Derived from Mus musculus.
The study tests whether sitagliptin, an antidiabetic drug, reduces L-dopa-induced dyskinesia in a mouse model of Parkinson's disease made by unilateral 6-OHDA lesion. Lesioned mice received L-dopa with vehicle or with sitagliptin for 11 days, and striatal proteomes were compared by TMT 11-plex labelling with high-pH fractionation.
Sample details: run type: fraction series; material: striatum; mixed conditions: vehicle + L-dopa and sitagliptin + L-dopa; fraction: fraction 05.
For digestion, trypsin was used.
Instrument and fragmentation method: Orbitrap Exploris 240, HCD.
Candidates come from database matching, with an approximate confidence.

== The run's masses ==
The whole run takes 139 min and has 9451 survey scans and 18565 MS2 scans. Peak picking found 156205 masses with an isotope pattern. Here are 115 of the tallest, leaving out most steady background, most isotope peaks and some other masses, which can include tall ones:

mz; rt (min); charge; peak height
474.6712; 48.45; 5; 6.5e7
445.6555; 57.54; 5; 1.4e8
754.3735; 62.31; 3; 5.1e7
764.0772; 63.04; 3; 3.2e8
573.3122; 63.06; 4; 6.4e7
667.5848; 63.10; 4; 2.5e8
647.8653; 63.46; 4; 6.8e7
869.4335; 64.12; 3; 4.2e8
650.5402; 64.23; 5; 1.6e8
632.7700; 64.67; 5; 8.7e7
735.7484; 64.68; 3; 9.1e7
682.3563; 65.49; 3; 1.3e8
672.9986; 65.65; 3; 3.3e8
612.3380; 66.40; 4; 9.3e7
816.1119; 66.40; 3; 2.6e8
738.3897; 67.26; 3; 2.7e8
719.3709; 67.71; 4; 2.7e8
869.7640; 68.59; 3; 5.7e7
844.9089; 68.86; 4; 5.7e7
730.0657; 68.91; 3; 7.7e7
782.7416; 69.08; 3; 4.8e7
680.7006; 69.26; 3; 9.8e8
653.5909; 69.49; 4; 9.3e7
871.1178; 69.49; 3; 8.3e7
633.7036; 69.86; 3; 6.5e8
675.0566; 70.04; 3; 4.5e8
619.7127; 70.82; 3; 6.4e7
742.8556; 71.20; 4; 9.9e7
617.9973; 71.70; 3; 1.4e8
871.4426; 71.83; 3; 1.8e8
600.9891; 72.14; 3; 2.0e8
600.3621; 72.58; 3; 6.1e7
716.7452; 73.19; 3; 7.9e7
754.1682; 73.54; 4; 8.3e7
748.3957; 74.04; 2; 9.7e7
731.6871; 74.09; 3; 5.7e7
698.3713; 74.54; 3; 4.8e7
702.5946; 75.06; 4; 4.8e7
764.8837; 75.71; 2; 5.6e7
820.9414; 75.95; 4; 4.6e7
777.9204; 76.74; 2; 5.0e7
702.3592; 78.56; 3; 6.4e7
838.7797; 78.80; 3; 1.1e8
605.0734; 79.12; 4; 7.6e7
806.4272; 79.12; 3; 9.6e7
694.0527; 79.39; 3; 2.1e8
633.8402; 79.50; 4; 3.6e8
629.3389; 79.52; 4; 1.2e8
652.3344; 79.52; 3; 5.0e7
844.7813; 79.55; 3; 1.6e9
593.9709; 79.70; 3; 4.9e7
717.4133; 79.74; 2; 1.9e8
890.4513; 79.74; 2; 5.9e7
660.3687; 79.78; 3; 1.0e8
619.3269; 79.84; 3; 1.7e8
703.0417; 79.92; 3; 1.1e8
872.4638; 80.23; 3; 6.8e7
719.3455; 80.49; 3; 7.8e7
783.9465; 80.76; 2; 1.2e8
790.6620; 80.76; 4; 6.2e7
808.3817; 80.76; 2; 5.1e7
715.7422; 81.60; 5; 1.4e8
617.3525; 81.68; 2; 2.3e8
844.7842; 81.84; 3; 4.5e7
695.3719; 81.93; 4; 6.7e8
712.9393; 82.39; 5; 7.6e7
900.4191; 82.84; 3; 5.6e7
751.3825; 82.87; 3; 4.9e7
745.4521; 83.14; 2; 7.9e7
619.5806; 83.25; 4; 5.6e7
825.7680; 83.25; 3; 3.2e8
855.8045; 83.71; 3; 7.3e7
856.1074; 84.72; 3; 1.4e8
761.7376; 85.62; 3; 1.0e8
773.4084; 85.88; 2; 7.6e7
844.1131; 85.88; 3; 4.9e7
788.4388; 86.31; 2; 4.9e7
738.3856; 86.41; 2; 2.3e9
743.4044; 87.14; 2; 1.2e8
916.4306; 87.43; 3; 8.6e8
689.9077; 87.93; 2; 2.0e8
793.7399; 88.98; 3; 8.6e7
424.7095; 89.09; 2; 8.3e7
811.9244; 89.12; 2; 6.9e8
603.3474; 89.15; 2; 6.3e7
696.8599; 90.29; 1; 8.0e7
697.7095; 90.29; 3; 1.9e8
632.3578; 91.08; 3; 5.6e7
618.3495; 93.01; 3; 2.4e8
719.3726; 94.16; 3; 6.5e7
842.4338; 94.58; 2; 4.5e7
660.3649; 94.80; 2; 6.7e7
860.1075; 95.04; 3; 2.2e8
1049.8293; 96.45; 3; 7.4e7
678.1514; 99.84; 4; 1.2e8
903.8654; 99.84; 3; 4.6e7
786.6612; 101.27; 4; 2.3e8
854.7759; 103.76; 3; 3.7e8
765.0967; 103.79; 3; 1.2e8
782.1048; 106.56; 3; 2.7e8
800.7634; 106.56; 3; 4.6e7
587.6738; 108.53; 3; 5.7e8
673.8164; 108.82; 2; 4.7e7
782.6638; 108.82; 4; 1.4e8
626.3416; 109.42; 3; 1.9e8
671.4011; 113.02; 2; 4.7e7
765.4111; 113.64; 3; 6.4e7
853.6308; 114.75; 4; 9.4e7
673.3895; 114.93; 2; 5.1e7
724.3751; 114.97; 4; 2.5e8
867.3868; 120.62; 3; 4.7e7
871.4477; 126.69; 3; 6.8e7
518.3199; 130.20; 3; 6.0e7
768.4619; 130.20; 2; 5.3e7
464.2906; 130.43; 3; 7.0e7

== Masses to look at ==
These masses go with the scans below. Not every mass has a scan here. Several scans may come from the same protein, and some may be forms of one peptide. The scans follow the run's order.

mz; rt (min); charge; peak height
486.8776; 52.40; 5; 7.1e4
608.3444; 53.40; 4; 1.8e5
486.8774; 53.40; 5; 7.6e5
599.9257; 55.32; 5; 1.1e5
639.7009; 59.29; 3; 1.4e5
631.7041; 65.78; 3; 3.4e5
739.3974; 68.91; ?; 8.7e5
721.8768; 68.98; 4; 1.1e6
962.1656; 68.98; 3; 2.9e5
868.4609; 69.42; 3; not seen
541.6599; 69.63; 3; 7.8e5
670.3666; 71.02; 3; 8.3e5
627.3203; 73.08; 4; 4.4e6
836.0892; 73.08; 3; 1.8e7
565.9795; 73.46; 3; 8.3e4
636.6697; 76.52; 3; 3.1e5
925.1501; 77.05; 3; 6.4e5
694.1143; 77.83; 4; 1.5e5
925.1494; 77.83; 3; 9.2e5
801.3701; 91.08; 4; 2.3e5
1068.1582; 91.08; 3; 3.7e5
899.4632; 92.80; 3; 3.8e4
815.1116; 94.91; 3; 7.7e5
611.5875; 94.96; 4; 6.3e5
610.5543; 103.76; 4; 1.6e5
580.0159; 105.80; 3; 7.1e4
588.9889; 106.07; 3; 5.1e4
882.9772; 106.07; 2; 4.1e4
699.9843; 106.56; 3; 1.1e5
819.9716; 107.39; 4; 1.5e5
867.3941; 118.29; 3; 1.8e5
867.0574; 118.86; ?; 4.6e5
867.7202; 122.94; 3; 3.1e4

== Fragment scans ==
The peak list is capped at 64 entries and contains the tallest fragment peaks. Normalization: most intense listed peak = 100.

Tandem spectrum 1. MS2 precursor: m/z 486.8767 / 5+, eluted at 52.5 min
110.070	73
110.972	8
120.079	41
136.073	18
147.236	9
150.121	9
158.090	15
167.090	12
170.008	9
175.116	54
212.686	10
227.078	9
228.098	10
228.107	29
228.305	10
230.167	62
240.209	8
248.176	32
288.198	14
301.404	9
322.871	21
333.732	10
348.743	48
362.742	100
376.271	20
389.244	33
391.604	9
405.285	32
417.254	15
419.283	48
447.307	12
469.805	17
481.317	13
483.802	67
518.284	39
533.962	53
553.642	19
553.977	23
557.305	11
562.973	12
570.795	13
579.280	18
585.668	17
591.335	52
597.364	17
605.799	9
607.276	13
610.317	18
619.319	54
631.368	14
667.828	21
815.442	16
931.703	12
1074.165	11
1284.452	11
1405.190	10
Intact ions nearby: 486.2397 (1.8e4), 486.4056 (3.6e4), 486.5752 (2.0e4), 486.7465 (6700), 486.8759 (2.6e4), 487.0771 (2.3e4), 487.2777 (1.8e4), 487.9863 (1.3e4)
Putative peptide: [TMT6plex]-K[TMT6plex]HLEINPDH[Carbamidomethyl]SIIETLR, probability 75%
From: Heat shock protein HSP 90-alpha (Hsp90aa1, P07901), if the peptide is right
Annotation:
  175.116 y1
  288.198 y2
  389.244 y3
  518.284 y4
  631.368 y5
  570.795 y9^2
  619.319 y10^2
  362.742 b2^2
  419.283 b3^2
  483.802 b4^2
  322.871 b4^3
  597.364 b6^2
  533.962 b9^3
  562.973 b10^3
  158.090 y1-NH3
  610.317 y10-H2O^2
  667.828 y11-NH3^2
  607.276 internal-PDH[Carbamidomethyl]SI
  110.070 Imm-H
  230.167 cleaved tag

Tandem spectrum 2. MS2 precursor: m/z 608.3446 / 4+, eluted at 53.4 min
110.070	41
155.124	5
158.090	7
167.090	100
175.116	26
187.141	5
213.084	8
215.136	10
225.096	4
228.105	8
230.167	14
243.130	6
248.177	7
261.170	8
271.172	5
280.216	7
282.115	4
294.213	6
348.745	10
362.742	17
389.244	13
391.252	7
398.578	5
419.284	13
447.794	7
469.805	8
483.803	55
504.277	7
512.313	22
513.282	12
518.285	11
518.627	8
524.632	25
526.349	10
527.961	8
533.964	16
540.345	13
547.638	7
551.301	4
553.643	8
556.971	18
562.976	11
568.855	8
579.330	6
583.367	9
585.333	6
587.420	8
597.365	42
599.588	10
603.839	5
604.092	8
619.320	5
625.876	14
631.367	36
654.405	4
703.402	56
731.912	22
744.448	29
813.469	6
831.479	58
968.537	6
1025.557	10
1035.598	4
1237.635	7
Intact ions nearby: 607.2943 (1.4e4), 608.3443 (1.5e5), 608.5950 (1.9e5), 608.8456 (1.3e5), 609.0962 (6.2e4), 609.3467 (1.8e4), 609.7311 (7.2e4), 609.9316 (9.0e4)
Putative peptide: [TMT6plex]-K[TMT6plex]HLEINPDH[Carbamidomethyl]SIIETLR, probability 90%
From: Heat shock protein HSP 90-alpha (Hsp90aa1, P07901)
Annotation:
  175.116 y1
  389.244 y3
  518.285 y4
  631.367 y5
  744.448 y6
  831.479 y7
  1025.557 y8
  513.282 y8^2
  1237.635 y10
  619.320 y10^2
  587.420 b1
  294.213 b1^2
  362.742 b2^2
  419.284 b3^2
  483.803 b4^2
  540.345 b5^2
  597.365 b6^2
  398.578 b6^3
  703.402 b8^2
  533.964 b9^3
  562.976 b10^3
  158.090 y1-NH3
  271.172 y2-NH3
  813.469 y7-H2O
  504.277 y8-H2O^2
  603.839 prec-H2O^4
  604.092 prec-NH3^4
  187.141 internal-TL-CO
  213.084 internal-PD
  215.136 internal-TL
  243.130 internal-LE
  282.115 internal-H[Carbamidomethyl]S
  110.070 Imm-H
  230.167 cleaved tag

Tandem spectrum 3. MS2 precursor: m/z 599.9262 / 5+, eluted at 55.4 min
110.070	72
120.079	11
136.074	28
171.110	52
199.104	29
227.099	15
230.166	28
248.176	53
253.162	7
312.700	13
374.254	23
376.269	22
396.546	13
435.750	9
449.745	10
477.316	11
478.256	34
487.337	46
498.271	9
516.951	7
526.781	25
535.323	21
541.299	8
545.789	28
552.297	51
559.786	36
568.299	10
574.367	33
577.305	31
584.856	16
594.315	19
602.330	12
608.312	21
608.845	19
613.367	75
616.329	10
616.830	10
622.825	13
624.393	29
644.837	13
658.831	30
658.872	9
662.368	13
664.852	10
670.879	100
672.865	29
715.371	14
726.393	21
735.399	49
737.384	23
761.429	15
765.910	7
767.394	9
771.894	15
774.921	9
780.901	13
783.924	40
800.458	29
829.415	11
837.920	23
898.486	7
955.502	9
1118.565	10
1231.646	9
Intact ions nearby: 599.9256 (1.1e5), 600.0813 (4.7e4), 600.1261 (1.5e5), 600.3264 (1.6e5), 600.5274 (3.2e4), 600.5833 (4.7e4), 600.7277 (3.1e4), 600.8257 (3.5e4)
Putative peptide: [TMT6plex]-TPPASLYHGYLPEN[Deamidated]GVLRPEPTK[TMT6plex], probability 98%
From: Synaptopodin (Synpo, Q8CC35)
Annotation:
  376.269 y1
  477.316 y2
  574.367 y3
  800.458 y5
  535.323 y7^2
  584.856 y8^2
  613.367 y9^2
  670.879 y10^2
  735.399 y11^2
  783.924 y12^2
  577.305 b9^2
  658.831 b10^2
  715.371 b11^2
  662.368 y10-NH3^2
  726.393 y11-H2O^2
  774.921 y12-H2O^2
  568.299 b9-H2O^2
  110.070 Imm-H
  136.074 Imm-Y
  230.166 cleaved tag

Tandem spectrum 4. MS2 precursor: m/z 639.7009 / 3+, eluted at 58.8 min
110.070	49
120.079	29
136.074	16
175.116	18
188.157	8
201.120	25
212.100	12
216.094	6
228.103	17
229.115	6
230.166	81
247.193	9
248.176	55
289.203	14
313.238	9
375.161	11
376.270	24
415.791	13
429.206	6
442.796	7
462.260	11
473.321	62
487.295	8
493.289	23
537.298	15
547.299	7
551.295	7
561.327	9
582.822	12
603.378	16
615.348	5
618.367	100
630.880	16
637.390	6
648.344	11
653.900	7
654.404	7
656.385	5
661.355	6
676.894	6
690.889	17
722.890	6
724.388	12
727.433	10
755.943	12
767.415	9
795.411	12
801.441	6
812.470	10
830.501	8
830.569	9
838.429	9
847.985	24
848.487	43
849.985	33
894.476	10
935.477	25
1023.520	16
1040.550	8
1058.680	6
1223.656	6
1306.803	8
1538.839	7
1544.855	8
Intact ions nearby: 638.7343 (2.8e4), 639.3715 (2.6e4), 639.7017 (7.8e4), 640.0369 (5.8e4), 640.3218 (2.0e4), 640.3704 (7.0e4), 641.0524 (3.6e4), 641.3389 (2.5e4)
Putative peptide: [TMT6plex]-SM[Oxidation]FTFVEK[TMT6plex]PK[TMT6plex], probability 99%
From: Synaptopodin (Synpo, Q8CC35)
Annotation:
  376.270 y1
  473.321 y2
  830.569 y3
  415.791 y3^2
  1058.680 y5
  603.378 y6^2
  1306.803 y7
  653.900 y7^2
  727.433 y8^2
  722.890 b8^2
  547.299 b3-CH4SO
  648.344 b4-CH4SO
  795.411 b5-CH4SO
  894.476 b6-CH4SO
  1023.520 b7-CH4SO
  289.203 a1
  618.367 prec-CH4SO^3
  120.079 Imm-F
  230.166 cleaved tag
  654.404 y7^2+i

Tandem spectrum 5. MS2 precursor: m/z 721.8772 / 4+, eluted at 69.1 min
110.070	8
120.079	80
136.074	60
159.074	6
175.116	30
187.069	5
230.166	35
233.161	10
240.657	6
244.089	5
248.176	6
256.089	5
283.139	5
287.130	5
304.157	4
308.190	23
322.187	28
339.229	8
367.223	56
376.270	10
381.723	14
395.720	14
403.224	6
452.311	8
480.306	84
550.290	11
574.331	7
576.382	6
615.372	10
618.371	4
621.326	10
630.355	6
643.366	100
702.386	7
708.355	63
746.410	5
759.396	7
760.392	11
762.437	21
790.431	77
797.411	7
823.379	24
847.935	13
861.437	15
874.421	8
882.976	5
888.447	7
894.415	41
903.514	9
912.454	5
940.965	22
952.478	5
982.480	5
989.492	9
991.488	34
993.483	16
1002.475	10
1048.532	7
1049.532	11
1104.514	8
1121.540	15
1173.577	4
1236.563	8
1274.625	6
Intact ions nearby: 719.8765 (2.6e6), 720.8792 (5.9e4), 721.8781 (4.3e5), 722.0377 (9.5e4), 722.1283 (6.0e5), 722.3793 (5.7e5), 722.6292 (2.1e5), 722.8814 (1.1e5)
Putative peptide: [TMT6plex]-HIYFITGETK[TMT6plex]DQVAN[Deamidated]SAFVER, probability 99%
From: Heat shock protein HSP 90-alpha (Hsp90aa1, P07901)
Annotation:
  175.116 y1
  304.157 y2
  403.224 y3
  550.290 y4
  621.326 y5
  708.355 y6
  823.379 y7
  894.415 y8
  993.483 y9
  1121.540 y10
  1236.563 y11
  797.411 y12^2
  847.935 y13^2
  912.454 y14^2
  940.965 y15^2
  991.488 y16^2
  367.223 b1
  480.306 b2
  240.657 b2^2
  643.366 b3
  322.187 b3^2
  790.431 b4
  395.720 b4^2
  903.514 b5
  287.130 y2-NH3
  1104.514 y10-NH3
  982.480 y16-H2O^2
  339.229 a1
  452.311 a2
  615.372 a3
  762.437 a4
  159.074 internal-TG
  187.069 internal-GE
  244.089 internal-DQ
  574.331 internal-TK[TMT6plex]D
  702.386 internal-TK[TMT6plex]DQ
  110.070 Imm-H
  120.079 Imm-F
  136.074 Imm-Y
  230.166 cleaved tag

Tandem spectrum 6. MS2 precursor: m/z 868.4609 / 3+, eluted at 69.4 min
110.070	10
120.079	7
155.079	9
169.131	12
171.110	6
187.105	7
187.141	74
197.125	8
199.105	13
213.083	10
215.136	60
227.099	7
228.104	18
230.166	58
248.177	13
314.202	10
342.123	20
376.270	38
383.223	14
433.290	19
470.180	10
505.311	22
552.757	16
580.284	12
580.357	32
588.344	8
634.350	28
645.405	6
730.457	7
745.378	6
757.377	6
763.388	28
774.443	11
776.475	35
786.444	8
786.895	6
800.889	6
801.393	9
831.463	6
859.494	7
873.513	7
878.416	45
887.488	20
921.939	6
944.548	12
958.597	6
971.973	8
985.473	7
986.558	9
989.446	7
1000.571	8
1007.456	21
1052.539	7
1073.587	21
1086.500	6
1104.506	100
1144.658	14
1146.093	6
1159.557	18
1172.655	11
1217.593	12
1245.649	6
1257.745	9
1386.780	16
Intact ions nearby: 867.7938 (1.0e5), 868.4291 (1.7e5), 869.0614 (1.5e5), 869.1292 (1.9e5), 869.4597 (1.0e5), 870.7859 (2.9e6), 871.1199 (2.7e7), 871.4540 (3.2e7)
Putative peptide: TLVSVTK[TMT6plex]EGLELPEDEEEK[TMT6plex], probability 99%
From: Heat shock protein HSP 90-alpha (Hsp90aa1, P07901)
Annotation:
  376.270 y1
  505.311 y2
  634.350 y3
  763.388 y4
  878.416 y5
  1007.456 y6
  1104.506 y7
  552.757 y7^2
  1217.593 y8
  1052.539 y14^2
  215.136 b2
  314.202 b3
  958.597 b7
  1144.658 b9
  1257.745 b10
  1386.780 b11
  745.378 y4-H2O
  989.446 y6-H2O
  1086.500 y7-H2O
  197.125 b2-H2O
  383.223 b4-H2O
  187.141 a2
  171.110 internal-GL
  187.105 internal-VS
  199.105 internal-PE-CO
  227.099 internal-PE
  342.123 internal-PED
  588.344 internal-TK[TMT6plex]E
  645.405 internal-SVTK[TMT6plex]
  230.166 cleaved tag

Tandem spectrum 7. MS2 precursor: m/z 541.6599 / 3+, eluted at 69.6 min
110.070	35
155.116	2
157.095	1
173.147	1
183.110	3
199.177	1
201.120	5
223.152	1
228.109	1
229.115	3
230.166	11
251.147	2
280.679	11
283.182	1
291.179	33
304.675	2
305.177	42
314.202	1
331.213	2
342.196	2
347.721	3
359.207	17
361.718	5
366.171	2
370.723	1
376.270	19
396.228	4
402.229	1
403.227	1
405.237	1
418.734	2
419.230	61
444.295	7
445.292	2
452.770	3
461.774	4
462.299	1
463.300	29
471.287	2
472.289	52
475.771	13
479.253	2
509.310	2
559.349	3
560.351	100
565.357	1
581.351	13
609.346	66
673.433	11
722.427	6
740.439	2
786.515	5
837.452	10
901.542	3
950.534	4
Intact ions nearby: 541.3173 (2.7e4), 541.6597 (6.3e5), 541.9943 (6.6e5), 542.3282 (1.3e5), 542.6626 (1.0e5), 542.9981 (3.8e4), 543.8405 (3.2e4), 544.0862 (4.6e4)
Putative peptide: [TMT6plex]-ELHIN[Deamidated]LIPSK[TMT6plex], probability 99%
From: Heat shock protein HSP 90-alpha (Hsp90aa1, P07901)
Annotation:
  376.270 y1
  463.300 y2
  560.351 y3
  280.679 y3^2
  673.433 y4
  786.515 y5
  901.542 y6
  359.207 b1
  472.289 b2
  609.346 b3
  305.177 b3^2
  722.427 b4
  361.718 b4^2
  837.452 b5
  419.230 b5^2
  950.534 b6
  475.771 b6^2
  445.292 y2-H2O
  223.152 y2-H2O^2
  331.213 a1
  444.295 a2
  581.351 a3
  201.120 internal-IN[Deamidated]-CO
  229.115 internal-IN[Deamidated]
  251.147 internal-LH
  342.196 internal-IN[Deamidated]L
  366.171 internal-HIN[Deamidated]
  479.253 internal-LHIN[Deamidated]
  110.070 Imm-H
  230.166 cleaved tag

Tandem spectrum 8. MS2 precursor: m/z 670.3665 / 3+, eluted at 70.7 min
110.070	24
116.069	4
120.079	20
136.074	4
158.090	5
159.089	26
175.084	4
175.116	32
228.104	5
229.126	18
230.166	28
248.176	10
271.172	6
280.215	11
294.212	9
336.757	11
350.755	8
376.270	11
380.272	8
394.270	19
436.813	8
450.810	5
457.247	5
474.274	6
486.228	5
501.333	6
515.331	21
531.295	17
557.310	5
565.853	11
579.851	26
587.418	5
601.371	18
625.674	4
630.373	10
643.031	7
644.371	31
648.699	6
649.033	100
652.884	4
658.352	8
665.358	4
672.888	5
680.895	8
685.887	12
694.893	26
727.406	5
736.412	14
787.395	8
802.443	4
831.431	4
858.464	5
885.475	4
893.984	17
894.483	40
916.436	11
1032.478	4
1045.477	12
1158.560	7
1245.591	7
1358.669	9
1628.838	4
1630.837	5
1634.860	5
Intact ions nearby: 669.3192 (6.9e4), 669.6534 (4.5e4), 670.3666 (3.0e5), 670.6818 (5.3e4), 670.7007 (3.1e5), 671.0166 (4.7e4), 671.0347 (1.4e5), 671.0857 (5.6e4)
Putative peptide: [TMT6plex]-K[TMT6plex]LSLEEETM[Oxidation]WLR, probability 99%
From: N-alpha-acetyltransferase 25, NatB auxiliary subunit (Naa25, Q8BWZ3)
Annotation:
  175.116 y1
  474.274 y3
  587.418 b1
  294.212 b1^2
  350.755 b2^2
  394.270 b3^2
  450.810 b4^2
  515.331 b5^2
  579.851 b6^2
  644.371 b7^2
  694.893 b8^2
  158.090 y1-NH3
  271.172 y2-NH3
  457.247 y3-NH3
  229.126 y3-NH3^2
  557.310 y4-CH4SO
  658.352 y5-CH4SO
  787.395 y6-CH4SO
  916.436 y7-CH4SO
  1045.477 y8-CH4SO
  1158.560 y9-CH4SO
  1245.591 y10-CH4SO
  1358.669 y11-CH4SO
  685.887 b8-H2O^2
  649.033 prec-CH4SO^3
  159.089 Imm-W
  230.166 cleaved tag

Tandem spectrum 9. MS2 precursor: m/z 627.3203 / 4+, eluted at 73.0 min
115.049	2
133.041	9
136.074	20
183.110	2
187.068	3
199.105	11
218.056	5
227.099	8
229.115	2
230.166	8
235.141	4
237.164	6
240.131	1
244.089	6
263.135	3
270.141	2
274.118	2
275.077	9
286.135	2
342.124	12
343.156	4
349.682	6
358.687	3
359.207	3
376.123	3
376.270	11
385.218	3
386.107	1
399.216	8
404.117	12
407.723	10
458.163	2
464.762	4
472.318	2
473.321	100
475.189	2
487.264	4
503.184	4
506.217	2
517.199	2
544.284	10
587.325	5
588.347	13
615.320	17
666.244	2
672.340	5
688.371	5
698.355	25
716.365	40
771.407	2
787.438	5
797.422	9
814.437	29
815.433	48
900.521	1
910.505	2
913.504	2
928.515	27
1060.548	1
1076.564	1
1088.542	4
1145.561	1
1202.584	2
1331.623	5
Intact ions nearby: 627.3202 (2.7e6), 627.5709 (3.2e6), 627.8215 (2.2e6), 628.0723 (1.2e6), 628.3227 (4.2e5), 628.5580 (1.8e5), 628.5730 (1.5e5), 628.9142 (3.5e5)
Putative peptide: [TMT6plex]-EQGATVLC[Carbamidomethyl]GGEVYVPEDPK[TMT6plex], probability 99%
From: 4-trimethylaminobutyraldehyde dehydrogenase (Aldh9a1, Q9JLJ2)
Annotation:
  376.270 y1
  473.321 y2
  237.164 y2^2
  588.347 y3
  814.437 y5
  407.723 y5^2
  913.504 y6
  1076.564 y7
  359.207 b1
  487.264 b2
  544.284 b3
  615.320 b4
  716.365 b5
  815.433 b6
  928.515 b7
  1088.542 b8
  1145.561 b9
  1202.584 b10
  1331.623 b11
  672.340 y10-H2O^2
  698.355 b5-H2O
  797.422 b6-H2O
  910.505 b7-H2O
  587.325 a4
  688.371 a5
  787.438 a6
  900.521 a7
  1060.548 a8
  115.049 internal-GG
  187.068 internal-GE
  199.105 internal-PE-CO
  218.056 internal-C[Carbamidomethyl]G
  227.099 internal-PE
  229.115 internal-EV
  235.141 internal-VY-CO
  244.089 internal-GGE
  263.135 internal-VY
  274.118 internal-LC[Carbamidomethyl]
  275.077 internal-C[Carbamidomethyl]GG
  286.135 internal-GEV
  342.124 internal-PED
  343.156 internal-GGEV
  404.117 internal-C[Carbamidomethyl]GGE
  133.041 Imm-C(cam)
  136.074 Imm-Y
  230.166 cleaved tag

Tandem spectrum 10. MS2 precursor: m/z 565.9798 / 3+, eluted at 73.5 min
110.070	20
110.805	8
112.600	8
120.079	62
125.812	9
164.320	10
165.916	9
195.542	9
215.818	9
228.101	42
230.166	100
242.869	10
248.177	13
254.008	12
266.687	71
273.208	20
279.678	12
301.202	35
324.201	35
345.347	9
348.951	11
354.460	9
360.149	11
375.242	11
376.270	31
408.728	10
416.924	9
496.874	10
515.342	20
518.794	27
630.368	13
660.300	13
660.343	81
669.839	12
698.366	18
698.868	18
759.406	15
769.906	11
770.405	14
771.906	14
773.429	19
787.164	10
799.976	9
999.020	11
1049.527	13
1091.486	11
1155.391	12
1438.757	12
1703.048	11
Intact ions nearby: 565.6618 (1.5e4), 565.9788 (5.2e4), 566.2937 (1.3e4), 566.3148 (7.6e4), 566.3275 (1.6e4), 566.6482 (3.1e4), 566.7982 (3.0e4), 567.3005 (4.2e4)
Putative peptide: [TMT6plex]-APFDLFEN[Deamidated]RK[TMT6plex], probability 99%
From: Heat shock protein HSP 90-alpha (Hsp90aa1, P07901)
Annotation:
  376.270 y1
  266.687 y2^2
  324.201 y3^2
  518.794 y6^2
  698.366 y9^2
  301.202 b1
  660.343 b4
  773.429 b5
  1049.527 b7
  515.342 y2-NH3
  630.368 y3-NH3
  759.406 y4-NH3
  273.208 a1
  360.149 internal-PFD
  120.079 Imm-F
  230.166 cleaved tag
  698.868 y9^2+i

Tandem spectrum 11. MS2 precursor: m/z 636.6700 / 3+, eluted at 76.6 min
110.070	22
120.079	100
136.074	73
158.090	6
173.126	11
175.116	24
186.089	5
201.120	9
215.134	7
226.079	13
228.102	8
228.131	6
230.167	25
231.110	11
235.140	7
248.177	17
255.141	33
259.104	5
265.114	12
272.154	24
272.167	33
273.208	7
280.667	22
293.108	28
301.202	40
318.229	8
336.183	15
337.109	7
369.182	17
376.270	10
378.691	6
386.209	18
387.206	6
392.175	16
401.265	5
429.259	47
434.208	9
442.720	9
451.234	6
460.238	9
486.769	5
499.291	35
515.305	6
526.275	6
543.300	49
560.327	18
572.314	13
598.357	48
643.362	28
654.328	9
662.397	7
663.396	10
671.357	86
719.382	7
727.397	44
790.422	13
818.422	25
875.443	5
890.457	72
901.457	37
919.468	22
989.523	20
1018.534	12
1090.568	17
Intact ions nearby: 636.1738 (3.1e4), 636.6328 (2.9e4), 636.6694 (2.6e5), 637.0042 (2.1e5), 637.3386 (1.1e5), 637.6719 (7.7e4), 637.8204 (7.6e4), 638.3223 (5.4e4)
Putative peptide: [TMT6plex]-AQNQFTVYEVLNPR, probability 99%
From: Copine-9 (Cpne9, Q1RLL3)
Annotation:
  175.116 y1
  272.167 y2
  386.209 y3
  499.291 y4
  598.357 y5
  727.397 y6
  890.457 y7
  989.523 y8
  1090.568 y9
  301.202 b1
  429.259 b2
  543.300 b3
  671.357 b4
  818.422 b5
  919.468 b6
  1018.534 b7
  158.090 y1-NH3
  255.141 y2-NH3
  369.182 y3-NH3
  526.275 b3-NH3
  654.328 b4-NH3
  901.457 b6-H2O
  273.208 a1
  401.265 a2
  515.305 a3
  643.362 a4
  173.126 internal-TV-CO
  201.120 internal-TV
  228.131 internal-LN
  265.114 internal-YE-CO
  293.108 internal-YE
  392.175 internal-VYE
  120.079 Imm-F
  136.074 Imm-Y
  230.167 cleaved tag

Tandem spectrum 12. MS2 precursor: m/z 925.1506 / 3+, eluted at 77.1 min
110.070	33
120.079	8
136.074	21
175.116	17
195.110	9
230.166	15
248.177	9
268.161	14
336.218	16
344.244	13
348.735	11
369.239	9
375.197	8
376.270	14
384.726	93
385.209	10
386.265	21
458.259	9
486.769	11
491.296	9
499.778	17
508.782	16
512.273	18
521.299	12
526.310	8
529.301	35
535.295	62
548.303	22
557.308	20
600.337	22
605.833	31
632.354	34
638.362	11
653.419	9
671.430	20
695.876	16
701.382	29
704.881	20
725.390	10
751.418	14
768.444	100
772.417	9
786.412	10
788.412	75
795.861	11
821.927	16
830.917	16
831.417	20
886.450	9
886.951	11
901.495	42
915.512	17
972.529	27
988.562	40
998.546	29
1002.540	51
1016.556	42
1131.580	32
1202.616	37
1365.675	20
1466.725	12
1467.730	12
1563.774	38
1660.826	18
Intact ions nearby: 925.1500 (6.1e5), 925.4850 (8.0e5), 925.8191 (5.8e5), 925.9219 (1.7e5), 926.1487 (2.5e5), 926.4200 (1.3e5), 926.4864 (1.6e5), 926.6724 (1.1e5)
Putative peptide: [TMT6plex]-RPLGN[Deamidated]FTPPPTYAETLSTAPVASR, probability 99%
From: Synaptopodin (Synpo, Q8CC35)
Annotation:
  175.116 y1
  529.301 y5
  600.337 y6
  701.382 y7
  788.412 y8
  901.495 y9
  1002.540 y10
  1131.580 y11
  1202.616 y12
  1365.675 y13
  1466.725 y14
  1563.774 y15
  1660.826 y16
  830.917 y16^2
  386.265 b1
  653.419 b4
  768.444 b5
  384.726 b5^2
  915.512 b6
  458.259 b6^2
  1016.556 b7
  508.782 b7^2
  557.308 b8^2
  605.833 b9^2
  704.881 b11^2
  786.412 b12^2
  821.927 b13^2
  886.450 b14^2
  512.273 y5-NH3
  751.418 b5-NH3
  998.546 b7-H2O
  499.778 b7-H2O^2
  548.303 b8-H2O^2
  695.876 b11-H2O^2
  988.562 a7
  195.110 internal-PP
  268.161 internal-PLG
  120.079 Imm-F
  136.074 Imm-Y
  230.166 cleaved tag
  831.417 y16^2+i
  886.951 b14^2+i
  1467.730 y14+i

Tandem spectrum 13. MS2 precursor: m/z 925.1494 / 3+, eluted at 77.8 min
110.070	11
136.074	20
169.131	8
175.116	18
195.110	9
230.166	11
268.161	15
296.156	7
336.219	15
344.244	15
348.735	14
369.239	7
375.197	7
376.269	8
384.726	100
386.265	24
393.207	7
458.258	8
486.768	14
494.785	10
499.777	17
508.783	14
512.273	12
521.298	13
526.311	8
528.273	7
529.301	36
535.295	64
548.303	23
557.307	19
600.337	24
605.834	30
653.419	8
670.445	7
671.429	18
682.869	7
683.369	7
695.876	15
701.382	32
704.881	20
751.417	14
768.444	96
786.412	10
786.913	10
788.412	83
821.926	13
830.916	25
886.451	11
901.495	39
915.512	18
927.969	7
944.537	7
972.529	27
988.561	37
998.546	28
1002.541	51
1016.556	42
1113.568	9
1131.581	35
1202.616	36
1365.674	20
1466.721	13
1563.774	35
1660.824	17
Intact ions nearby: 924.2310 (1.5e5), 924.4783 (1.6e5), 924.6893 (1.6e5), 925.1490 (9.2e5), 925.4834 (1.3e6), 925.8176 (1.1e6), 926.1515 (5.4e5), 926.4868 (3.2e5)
The same precursor as scan 12. The peaks in common include that scan's y10, y11, y12, y13, y14, y15, y16 and y16^2.
Putative peptide: [TMT6plex]-RPLGN[Deamidated]FTPPPTYAETLSTAPVASR, probability 99%
From: Synaptopodin (Synpo, Q8CC35)
Annotation:
  175.116 y1
  529.301 y5
  600.337 y6
  701.382 y7
  788.412 y8
  901.495 y9
  1002.541 y10
  1131.581 y11
  1202.616 y12
  1365.674 y13
  1466.721 y14
  1563.774 y15
  1660.824 y16
  830.916 y16^2
  386.265 b1
  653.419 b4
  768.444 b5
  384.726 b5^2
  915.512 b6
  458.258 b6^2
  1016.556 b7
  508.783 b7^2
  557.307 b8^2
  605.834 b9^2
  704.881 b11^2
  786.412 b12^2
  821.926 b13^2
  886.451 b14^2
  512.273 y5-NH3
  683.369 y7-H2O
  1113.568 y11-H2O
  751.417 b5-NH3
  998.546 b7-H2O
  499.777 b7-H2O^2
  548.303 b8-H2O^2
  695.876 b11-H2O^2
  927.969 b15-H2O^2
  988.561 a7
  195.110 internal-PP
  268.161 internal-PLG
  296.156 internal-TPP
  393.207 internal-TPPP
  136.074 Imm-Y
  230.166 cleaved tag
  786.913 b12^2+i

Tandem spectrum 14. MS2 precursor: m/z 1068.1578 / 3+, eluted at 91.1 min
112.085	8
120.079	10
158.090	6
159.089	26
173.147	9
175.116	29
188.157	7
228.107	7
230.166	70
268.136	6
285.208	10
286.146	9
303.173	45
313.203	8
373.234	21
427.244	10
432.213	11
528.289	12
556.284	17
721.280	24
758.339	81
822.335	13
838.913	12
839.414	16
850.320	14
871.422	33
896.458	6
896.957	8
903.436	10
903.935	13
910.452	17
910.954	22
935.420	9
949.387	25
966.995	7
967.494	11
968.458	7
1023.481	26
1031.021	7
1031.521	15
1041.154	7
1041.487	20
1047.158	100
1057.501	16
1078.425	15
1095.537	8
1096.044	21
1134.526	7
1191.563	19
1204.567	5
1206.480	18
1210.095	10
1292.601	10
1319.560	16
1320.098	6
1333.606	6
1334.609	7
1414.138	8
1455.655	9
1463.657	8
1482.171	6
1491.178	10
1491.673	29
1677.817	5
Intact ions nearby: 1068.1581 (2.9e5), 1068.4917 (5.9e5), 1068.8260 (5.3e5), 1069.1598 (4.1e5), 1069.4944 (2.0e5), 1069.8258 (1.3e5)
Putative peptide: [TMT6plex]-M[Oxidation]NESDIWFEEK[TMT6plex]LQEVEC[Carbamidomethyl]EEQR, probability 99%
From: Sorting nexin-1 (Snx1, Q9WV80)
Annotation:
  175.116 y1
  303.173 y2
  432.213 y3
  721.280 y5
  850.320 y6
  949.387 y7
  1078.425 y8
  1206.480 y9
  1319.560 y10
  838.913 y11^2
  903.436 y12^2
  1041.487 y14^2
  1134.526 y15^2
  822.335 b5
  935.420 b6
  158.090 y1-NH3
  286.146 y2-NH3
  427.244 b2-CH4SO
  556.284 b3-CH4SO
  758.339 b5-CH4SO
  871.422 b6-CH4SO
  1057.501 b7-CH4SO
  1204.567 b8-CH4SO
  1333.606 b9-CH4SO
  112.085 Imm-R-NH3
  120.079 Imm-F
  159.089 Imm-W
  230.166 cleaved tag
  839.414 y11^2+i
  903.935 y12^2+i
  1334.609 b9-CH4SO+i

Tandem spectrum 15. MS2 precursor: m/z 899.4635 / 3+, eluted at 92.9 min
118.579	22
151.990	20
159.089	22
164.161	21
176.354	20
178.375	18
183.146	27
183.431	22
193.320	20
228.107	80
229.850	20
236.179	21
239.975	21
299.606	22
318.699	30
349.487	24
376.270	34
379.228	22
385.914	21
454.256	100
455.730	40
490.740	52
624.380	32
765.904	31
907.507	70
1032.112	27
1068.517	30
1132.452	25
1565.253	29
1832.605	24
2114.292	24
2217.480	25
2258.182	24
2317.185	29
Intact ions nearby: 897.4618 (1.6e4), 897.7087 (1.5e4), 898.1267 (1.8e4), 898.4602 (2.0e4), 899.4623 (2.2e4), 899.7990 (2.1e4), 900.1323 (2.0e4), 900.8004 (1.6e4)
Putative peptide: [TMT6plex]-SHPLMDSAVPPIADEPWFTK[TMT6plex], probability 90%
From: Semaphorin-6D (Sema6d, Q76KF0)
Annotation:
  376.270 y1
  624.380 y3
  907.507 y5
  454.256 b2
  455.730 b6^2
  1068.517 b8
  379.228 internal-PPIA
  159.089 Imm-W

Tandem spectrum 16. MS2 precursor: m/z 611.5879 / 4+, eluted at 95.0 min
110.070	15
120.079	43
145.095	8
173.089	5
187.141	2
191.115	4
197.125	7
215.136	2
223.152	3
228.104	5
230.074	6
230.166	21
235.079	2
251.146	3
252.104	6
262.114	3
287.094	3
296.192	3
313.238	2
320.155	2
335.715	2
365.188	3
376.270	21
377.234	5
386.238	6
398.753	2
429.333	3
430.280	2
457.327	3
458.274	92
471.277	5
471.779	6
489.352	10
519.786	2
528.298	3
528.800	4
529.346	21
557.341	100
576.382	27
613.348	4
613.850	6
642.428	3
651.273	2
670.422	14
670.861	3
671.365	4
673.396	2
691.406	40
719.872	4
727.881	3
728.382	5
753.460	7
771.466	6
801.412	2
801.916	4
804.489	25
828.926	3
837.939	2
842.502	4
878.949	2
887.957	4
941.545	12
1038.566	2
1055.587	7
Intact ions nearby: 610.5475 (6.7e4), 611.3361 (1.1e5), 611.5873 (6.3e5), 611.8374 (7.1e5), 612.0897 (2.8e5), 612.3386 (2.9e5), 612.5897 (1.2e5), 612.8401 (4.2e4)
Putative peptide: [TMT6plex]-K[Succinyl]VITAFNDGLNHLDSLK[TMT6plex], probability 90%
From: Hemoglobin subunit beta-1 (Hbb-b1, P02088) (or a close relative)
Annotation:
  376.270 y1
  489.352 y2
  576.382 y3
  691.406 y4
  804.489 y5
  941.545 y6
  471.277 y6^2
  1055.587 y7
  528.298 y7^2
  613.348 y9^2
  670.861 y10^2
  727.881 y11^2
  801.412 y12^2
  458.274 b1
  557.341 b2
  670.422 b3
  335.715 b3^2
  771.466 b4
  386.238 b4^2
  842.502 b5
  673.396 y4-H2O
  1038.566 y7-NH3
  519.786 y7-NH3^2
  878.949 y14-NH3^2
  753.460 b4-H2O
  377.234 b4-H2O^2
  430.280 a1
  529.346 a2
  642.428 a3
  145.095 internal-TA-CO
  173.089 internal-TA
  187.141 internal-IT-CO
  197.125 internal-IT-H2O
  215.136 internal-IT
  223.152 internal-HL-CO
  230.074 internal-ND
  251.146 internal-HL
  252.104 internal-NH
  262.114 internal-FN
  287.094 internal-NDG
  320.155 internal-TAF
  365.188 internal-LNH
  110.070 Imm-H
  120.079 Imm-F
  230.166 cleaved tag
  471.779 y6^2+i
  528.800 y7^2+i
  613.850 y9^2+i
  671.365 y10^2+i
  801.916 y12^2+i

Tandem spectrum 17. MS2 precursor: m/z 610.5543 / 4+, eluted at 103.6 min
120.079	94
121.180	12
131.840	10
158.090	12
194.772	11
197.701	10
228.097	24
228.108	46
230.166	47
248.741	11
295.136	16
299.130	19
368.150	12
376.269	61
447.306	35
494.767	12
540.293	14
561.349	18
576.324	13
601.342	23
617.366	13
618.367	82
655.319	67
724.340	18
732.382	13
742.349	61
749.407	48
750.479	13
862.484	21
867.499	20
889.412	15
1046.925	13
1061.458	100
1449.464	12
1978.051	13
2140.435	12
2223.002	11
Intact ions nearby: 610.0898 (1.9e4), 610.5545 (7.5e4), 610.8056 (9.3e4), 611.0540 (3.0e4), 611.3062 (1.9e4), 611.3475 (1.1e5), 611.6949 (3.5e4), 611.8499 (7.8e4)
Putative peptide: [TMT6plex]-YFDSFGDLSSASAIMGNAK[TMT6plex], probability 99%
From: Hemoglobin subunit beta-1 (Hbb-b1, P02088) (or a close relative)
Annotation:
  376.269 y1
  447.306 y2
  561.349 y3
  618.367 y4
  749.407 y5
  862.484 y6
  540.293 b2
  655.319 b3
  742.349 b4
  889.412 b5
  1061.458 b7
  601.342 y4-NH3
  732.382 y5-NH3
  724.340 b4-H2O
  120.079 Imm-F
  230.166 cleaved tag

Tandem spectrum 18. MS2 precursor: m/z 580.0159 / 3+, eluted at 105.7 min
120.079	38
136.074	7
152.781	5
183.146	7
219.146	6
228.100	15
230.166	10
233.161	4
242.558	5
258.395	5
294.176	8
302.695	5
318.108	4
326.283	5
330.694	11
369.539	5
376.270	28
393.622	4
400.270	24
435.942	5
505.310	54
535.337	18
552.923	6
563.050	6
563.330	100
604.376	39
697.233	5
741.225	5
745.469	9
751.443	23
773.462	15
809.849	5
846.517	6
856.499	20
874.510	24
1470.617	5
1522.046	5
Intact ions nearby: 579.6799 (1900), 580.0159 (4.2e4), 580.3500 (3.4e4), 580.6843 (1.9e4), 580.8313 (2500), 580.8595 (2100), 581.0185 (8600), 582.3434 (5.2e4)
Putative peptide: [TMT6plex]-IGYPITLFVEK[TMT6plex], probability 99%
From: Heat shock protein HSP 90-alpha (Hsp90aa1, P07901)
Annotation:
  376.270 y1
  505.310 y2
  604.376 y3
  302.695 y3^2
  751.443 y4
  400.270 b2
  563.330 b3
  773.462 b5
  874.510 b6
  294.176 y3-NH3^2
  846.517 y5-H2O
  856.499 b6-H2O
  535.337 a3
  745.469 a5
  120.079 Imm-F
  136.074 Imm-Y
  230.166 cleaved tag

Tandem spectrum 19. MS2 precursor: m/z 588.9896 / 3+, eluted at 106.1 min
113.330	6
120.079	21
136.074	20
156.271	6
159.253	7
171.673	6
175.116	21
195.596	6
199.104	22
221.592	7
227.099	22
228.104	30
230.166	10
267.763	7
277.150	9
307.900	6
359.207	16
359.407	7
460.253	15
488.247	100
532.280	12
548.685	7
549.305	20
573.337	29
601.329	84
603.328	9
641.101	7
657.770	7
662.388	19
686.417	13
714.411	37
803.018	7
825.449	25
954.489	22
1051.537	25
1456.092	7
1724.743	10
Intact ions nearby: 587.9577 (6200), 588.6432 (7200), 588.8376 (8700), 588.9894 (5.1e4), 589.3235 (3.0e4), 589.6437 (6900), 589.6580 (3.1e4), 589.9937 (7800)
Putative peptide: [TMT6plex]-EELIPEYLNFIR, probability 99%
From: Heat shock protein HSP 90-alpha (Hsp90aa1, P07901)
Annotation:
  175.116 y1
  549.305 y4
  662.388 y5
  825.449 y6
  954.489 y7
  1051.537 y8
  359.207 b1
  488.247 b2
  601.329 b3
  714.411 b4
  532.280 y4-NH3
  460.253 a2
  573.337 a3
  686.417 a4
  199.104 internal-PE-CO
  227.099 internal-PE
  277.150 internal-YL
  120.079 Imm-F
  136.074 Imm-Y
  230.166 cleaved tag

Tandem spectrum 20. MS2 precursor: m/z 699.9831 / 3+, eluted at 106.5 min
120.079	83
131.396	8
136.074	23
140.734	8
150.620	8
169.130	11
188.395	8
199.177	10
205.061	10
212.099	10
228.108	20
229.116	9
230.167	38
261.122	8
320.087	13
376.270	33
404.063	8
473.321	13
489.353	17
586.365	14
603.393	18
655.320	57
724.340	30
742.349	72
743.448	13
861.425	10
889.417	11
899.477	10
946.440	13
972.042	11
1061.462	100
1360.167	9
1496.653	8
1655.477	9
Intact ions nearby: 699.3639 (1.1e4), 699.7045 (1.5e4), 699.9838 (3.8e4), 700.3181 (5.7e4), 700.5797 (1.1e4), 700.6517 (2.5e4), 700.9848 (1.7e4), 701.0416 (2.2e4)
Compared with scan 17, this peptide measures about 341.26 Da lighter. The peaks in common include scan 17's b3, b4, b5 and b7.
Putative peptide: [TMT6plex]-YFDSFGDLSSASAIM[Oxidation]GNA, probability 90%
From: Hemoglobin subunit beta-1 (Hbb-b1, P02088) (or a close relative)
Annotation:
  655.320 b3
  742.349 b4
  889.417 b5
  946.440 b6
  1061.462 b7
  724.340 b4-H2O
  861.425 a5
  205.061 internal-M[Oxidation]G
  229.116 internal-DL
  261.122 internal-IM[Oxidation]
  120.079 Imm-F
  136.074 Imm-Y
  230.167 cleaved tag

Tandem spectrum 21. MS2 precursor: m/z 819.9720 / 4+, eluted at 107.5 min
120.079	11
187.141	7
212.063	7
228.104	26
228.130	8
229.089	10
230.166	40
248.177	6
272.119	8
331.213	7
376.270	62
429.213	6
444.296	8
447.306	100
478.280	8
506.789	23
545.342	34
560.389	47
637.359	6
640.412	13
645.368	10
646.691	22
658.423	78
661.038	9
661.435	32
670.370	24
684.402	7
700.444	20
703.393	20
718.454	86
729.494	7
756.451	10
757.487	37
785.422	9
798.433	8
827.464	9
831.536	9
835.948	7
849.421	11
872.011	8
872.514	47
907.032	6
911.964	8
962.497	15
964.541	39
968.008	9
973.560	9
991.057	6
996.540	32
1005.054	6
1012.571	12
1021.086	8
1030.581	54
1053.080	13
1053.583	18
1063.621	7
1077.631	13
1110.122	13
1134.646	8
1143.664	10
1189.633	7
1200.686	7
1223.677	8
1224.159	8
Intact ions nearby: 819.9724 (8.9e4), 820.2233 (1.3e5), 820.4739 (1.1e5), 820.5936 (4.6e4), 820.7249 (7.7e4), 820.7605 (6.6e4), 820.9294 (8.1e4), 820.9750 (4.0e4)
Putative peptide: [TMT6plex]-TLTIVDTGIGM[Oxidation]TK[TMT6plex]ADLINNLGTIAK[TMT6plex], probability 50%; [TMT6plex]-TLTLVDTGIGM[Oxidation]TK[TMT6plex]ADLINNLGTIAK[TMT6plex], probability 50%
These differ only by I and L, which have the same mass.
From: Heat shock protein HSP 90-alpha (Hsp90aa1, P07901) (or a close relative)
Annotation, taking the likeliest candidate:
  376.270 y1
  447.306 y2
  560.389 y3
  661.435 y4
  718.454 y5
  831.536 y6
  331.213 b1
  444.296 b2
  545.342 b3
  658.423 b4
  757.487 b5
  872.514 b6
  973.560 b7
  1030.581 b8
  1143.664 b9
  1200.686 b10
  996.540 b15^2
  1053.080 b16^2
  700.444 y5-H2O
  640.412 b4-H2O
  1012.571 b8-H2O
  729.494 a5
  228.130 internal-IN
  229.089 internal-NN
  645.368 internal-TK[TMT6plex]AD
  230.166 cleaved tag
  1053.583 b16^2+i

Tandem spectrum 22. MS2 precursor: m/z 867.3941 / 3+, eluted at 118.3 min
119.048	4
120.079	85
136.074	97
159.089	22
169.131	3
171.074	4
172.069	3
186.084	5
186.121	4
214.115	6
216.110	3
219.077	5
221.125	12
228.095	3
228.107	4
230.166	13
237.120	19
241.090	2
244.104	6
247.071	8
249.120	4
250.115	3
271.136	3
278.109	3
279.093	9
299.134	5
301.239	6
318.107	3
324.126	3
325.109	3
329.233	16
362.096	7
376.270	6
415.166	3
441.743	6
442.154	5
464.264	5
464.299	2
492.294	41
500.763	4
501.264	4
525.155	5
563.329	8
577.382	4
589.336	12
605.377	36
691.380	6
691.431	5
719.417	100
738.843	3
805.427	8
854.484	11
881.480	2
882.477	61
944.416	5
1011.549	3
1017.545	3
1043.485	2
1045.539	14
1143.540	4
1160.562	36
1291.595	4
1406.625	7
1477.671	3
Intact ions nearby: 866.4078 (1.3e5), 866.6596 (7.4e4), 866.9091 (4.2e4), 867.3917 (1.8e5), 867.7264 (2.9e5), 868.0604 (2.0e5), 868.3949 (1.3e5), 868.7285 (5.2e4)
Putative peptide: [TMT6plex]-VYINYYDMNAANVGWN[Deamidated]GSTFA, probability 40%; [TMT6plex]-VYINYYDMN[Deamidated]AANVGWNGSTFA, probability 35%; [TMT6plex]-VYINYYDMNAAN[Deamidated]VGWNGSTFA, probability 5%
Too few site-determining ions to place the modification firmly.
From: Macrophage migration inhibitory factor (Mif, P34884)
Annotation, taking the likeliest candidate:
  237.120 y2
  329.233 b1
  492.294 b2
  605.377 b3
  719.417 b4
  882.477 b5
  1045.539 b6
  1160.562 b7
  1291.595 b8
  1143.540 b7-NH3
  301.239 a1
  464.299 a2
  577.382 a3
  854.484 a5
  1017.545 a6
  186.084 internal-NA
  186.121 internal-NV-CO
  214.115 internal-NV
  216.110 internal-GW-CO
  219.077 internal-DM-CO
  221.125 internal-TF-CO
  244.104 internal-GW
  247.071 internal-DM
  249.120 internal-TF
  250.115 internal-NY-CO
  271.136 internal-NVG
  278.109 internal-NY
  279.093 internal-YD
  442.154 internal-YYD
  120.079 Imm-F
  136.074 Imm-Y
  159.089 Imm-W
  230.166 cleaved tag

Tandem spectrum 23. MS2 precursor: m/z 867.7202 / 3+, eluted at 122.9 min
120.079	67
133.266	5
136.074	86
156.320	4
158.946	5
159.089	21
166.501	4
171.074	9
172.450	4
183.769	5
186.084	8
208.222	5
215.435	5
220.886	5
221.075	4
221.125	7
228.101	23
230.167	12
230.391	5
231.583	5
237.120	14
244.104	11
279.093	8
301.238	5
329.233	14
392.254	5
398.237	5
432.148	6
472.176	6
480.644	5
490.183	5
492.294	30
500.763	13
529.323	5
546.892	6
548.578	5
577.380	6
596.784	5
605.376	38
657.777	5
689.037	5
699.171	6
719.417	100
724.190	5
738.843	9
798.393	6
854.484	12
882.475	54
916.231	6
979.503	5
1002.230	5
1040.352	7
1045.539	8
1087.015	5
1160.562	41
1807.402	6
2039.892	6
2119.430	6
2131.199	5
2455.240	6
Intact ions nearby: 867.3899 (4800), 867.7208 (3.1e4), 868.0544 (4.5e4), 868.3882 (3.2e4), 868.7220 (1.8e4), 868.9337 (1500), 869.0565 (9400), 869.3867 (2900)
Putative peptide: [TMT6plex]-VYINYYDMNAAN[Deamidated]VGWN[Deamidated]GSTFA, probability 70%; [TMT6plex]-VYINYYDMN[Deamidated]AANVGWN[Deamidated]GSTFA, probability 5%
Too few site-determining ions to place the modification firmly.
From: Macrophage migration inhibitory factor (Mif, P34884), if the peptide is right
Annotation, taking the likeliest candidate:
  237.120 y2
  329.233 b1
  492.294 b2
  605.376 b3
  719.417 b4
  882.475 b5
  1045.539 b6
  1160.562 b7
  301.238 a1
  577.380 a3
  854.484 a5
  186.084 internal-NA
  244.104 internal-GW
  279.093 internal-YD
  432.148 internal-DMNA
  120.079 Imm-F
  136.074 Imm-Y
  159.089 Imm-W
  230.167 cleaved tag

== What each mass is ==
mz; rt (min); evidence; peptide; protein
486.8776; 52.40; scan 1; [TMT6plex]-K[TMT6plex]HLEINPDH[Carbamidomethyl]SIIETLR (uncertain); Hsp90aa1, if the peptide is right
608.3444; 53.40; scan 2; [TMT6plex]-K[TMT6plex]HLEINPDH[Carbamidomethyl]SIIETLR; Hsp90aa1
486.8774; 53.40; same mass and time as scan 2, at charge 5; [TMT6plex]-K[TMT6plex]HLEINPDH[Carbamidomethyl]SIIETLR; Hsp90aa1
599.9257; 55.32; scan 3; [TMT6plex]-TPPASLYHGYLPEN[Deamidated]GVLRPEPTK[TMT6plex]; Synpo
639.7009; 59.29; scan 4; [TMT6plex]-SM[Oxidation]FTFVEK[TMT6plex]PK[TMT6plex]; Synpo
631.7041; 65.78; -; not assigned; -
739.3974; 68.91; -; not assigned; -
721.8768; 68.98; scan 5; [TMT6plex]-HIYFITGETK[TMT6plex]DQVAN[Deamidated]SAFVER; Hsp90aa1
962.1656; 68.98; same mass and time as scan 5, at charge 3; [TMT6plex]-HIYFITGETK[TMT6plex]DQVAN[Deamidated]SAFVER; Hsp90aa1
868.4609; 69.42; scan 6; TLVSVTK[TMT6plex]EGLELPEDEEEK[TMT6plex]; Hsp90aa1
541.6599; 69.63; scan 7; [TMT6plex]-ELHIN[Deamidated]LIPSK[TMT6plex]; Hsp90aa1
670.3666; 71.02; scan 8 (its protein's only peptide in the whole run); [TMT6plex]-K[TMT6plex]LSLEEETM[Oxidation]WLR; Naa25 (rests on one peptide)
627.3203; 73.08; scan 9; [TMT6plex]-EQGATVLC[Carbamidomethyl]GGEVYVPEDPK[TMT6plex]; Aldh9a1
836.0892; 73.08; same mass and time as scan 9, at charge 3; [TMT6plex]-EQGATVLC[Carbamidomethyl]GGEVYVPEDPK[TMT6plex]; Aldh9a1
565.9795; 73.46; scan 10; [TMT6plex]-APFDLFEN[Deamidated]RK[TMT6plex]; Hsp90aa1
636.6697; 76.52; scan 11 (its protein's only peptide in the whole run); [TMT6plex]-AQNQFTVYEVLNPR; Cpne9 (rests on one peptide)
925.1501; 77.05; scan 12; [TMT6plex]-RPLGN[Deamidated]FTPPPTYAETLSTAPVASR; Synpo
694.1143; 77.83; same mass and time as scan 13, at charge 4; [TMT6plex]-RPLGN[Deamidated]FTPPPTYAETLSTAPVASR; Synpo
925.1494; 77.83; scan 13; [TMT6plex]-RPLGN[Deamidated]FTPPPTYAETLSTAPVASR; Synpo
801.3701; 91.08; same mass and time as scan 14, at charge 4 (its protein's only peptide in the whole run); [TMT6plex]-M[Oxidation]NESDIWFEEK[TMT6plex]LQEVEC[Carbamidomethyl]EEQR; Snx1 (rests on one peptide)
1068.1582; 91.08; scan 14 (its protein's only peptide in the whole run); [TMT6plex]-M[Oxidation]NESDIWFEEK[TMT6plex]LQEVEC[Carbamidomethyl]EEQR; Snx1 (rests on one peptide)
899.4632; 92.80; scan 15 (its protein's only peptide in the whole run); [TMT6plex]-SHPLMDSAVPPIADEPWFTK[TMT6plex]; Sema6d (rests on one peptide)
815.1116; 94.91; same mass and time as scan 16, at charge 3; [TMT6plex]-K[Succinyl]VITAFNDGLNHLDSLK[TMT6plex]; Hbb-b1 (or a close relative)
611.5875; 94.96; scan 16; [TMT6plex]-K[Succinyl]VITAFNDGLNHLDSLK[TMT6plex]; Hbb-b1 (or a close relative)
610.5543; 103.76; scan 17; [TMT6plex]-YFDSFGDLSSASAIMGNAK[TMT6plex]; Hbb-b1 (or a close relative)
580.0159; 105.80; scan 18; [TMT6plex]-IGYPITLFVEK[TMT6plex]; Hsp90aa1
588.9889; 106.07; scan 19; [TMT6plex]-EELIPEYLNFIR; Hsp90aa1
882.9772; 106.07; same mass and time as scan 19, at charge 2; [TMT6plex]-EELIPEYLNFIR; Hsp90aa1
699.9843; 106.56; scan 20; [TMT6plex]-YFDSFGDLSSASAIM[Oxidation]GNA; Hbb-b1 (or a close relative)
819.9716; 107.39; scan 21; [TMT6plex]-TLTIVDTGIGM[Oxidation]TK[TMT6plex]ADLINNLGTIAK[TMT6plex] (I or L uncertain); Hsp90aa1 (or a close relative)
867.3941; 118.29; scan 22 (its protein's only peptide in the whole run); [TMT6plex]-VYINYYDMNAANVGWN[Deamidated]GSTFA (site uncertain); Mif (rests on one peptide)
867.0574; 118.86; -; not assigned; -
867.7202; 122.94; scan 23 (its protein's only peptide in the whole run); [TMT6plex]-VYINYYDMNAAN[Deamidated]VGWN[Deamidated]GSTFA (uncertain); Mif, if the peptide is right (rests on one peptide)

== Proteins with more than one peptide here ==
- Scans 2, 5, 6, 7, 10, 18, 19 and 21: 8 peptides of Heat shock protein HSP 90-alpha (Hsp90aa1, P07901). These scans cover residues 75-84, 88-112, 214-224, 348-357, 376-387, 491-511, 541-559 and 633-648 of its 733 residues. 1 of the peptides could also come from a close relative. Scan 1 may belong here too.
- Scans 3, 4, 12 and 13: 3 peptides of Synaptopodin (Synpo, Q8CC35). These scans cover residues 541-564, 610-619 and 769-791 of its 929 residues.
- Scans 16, 17 and 20: 3 peptides of Hemoglobin subunit beta-1 (Hbb-b1, P02088). These scans cover residues 42-60 and 67-83 of its 147 residues.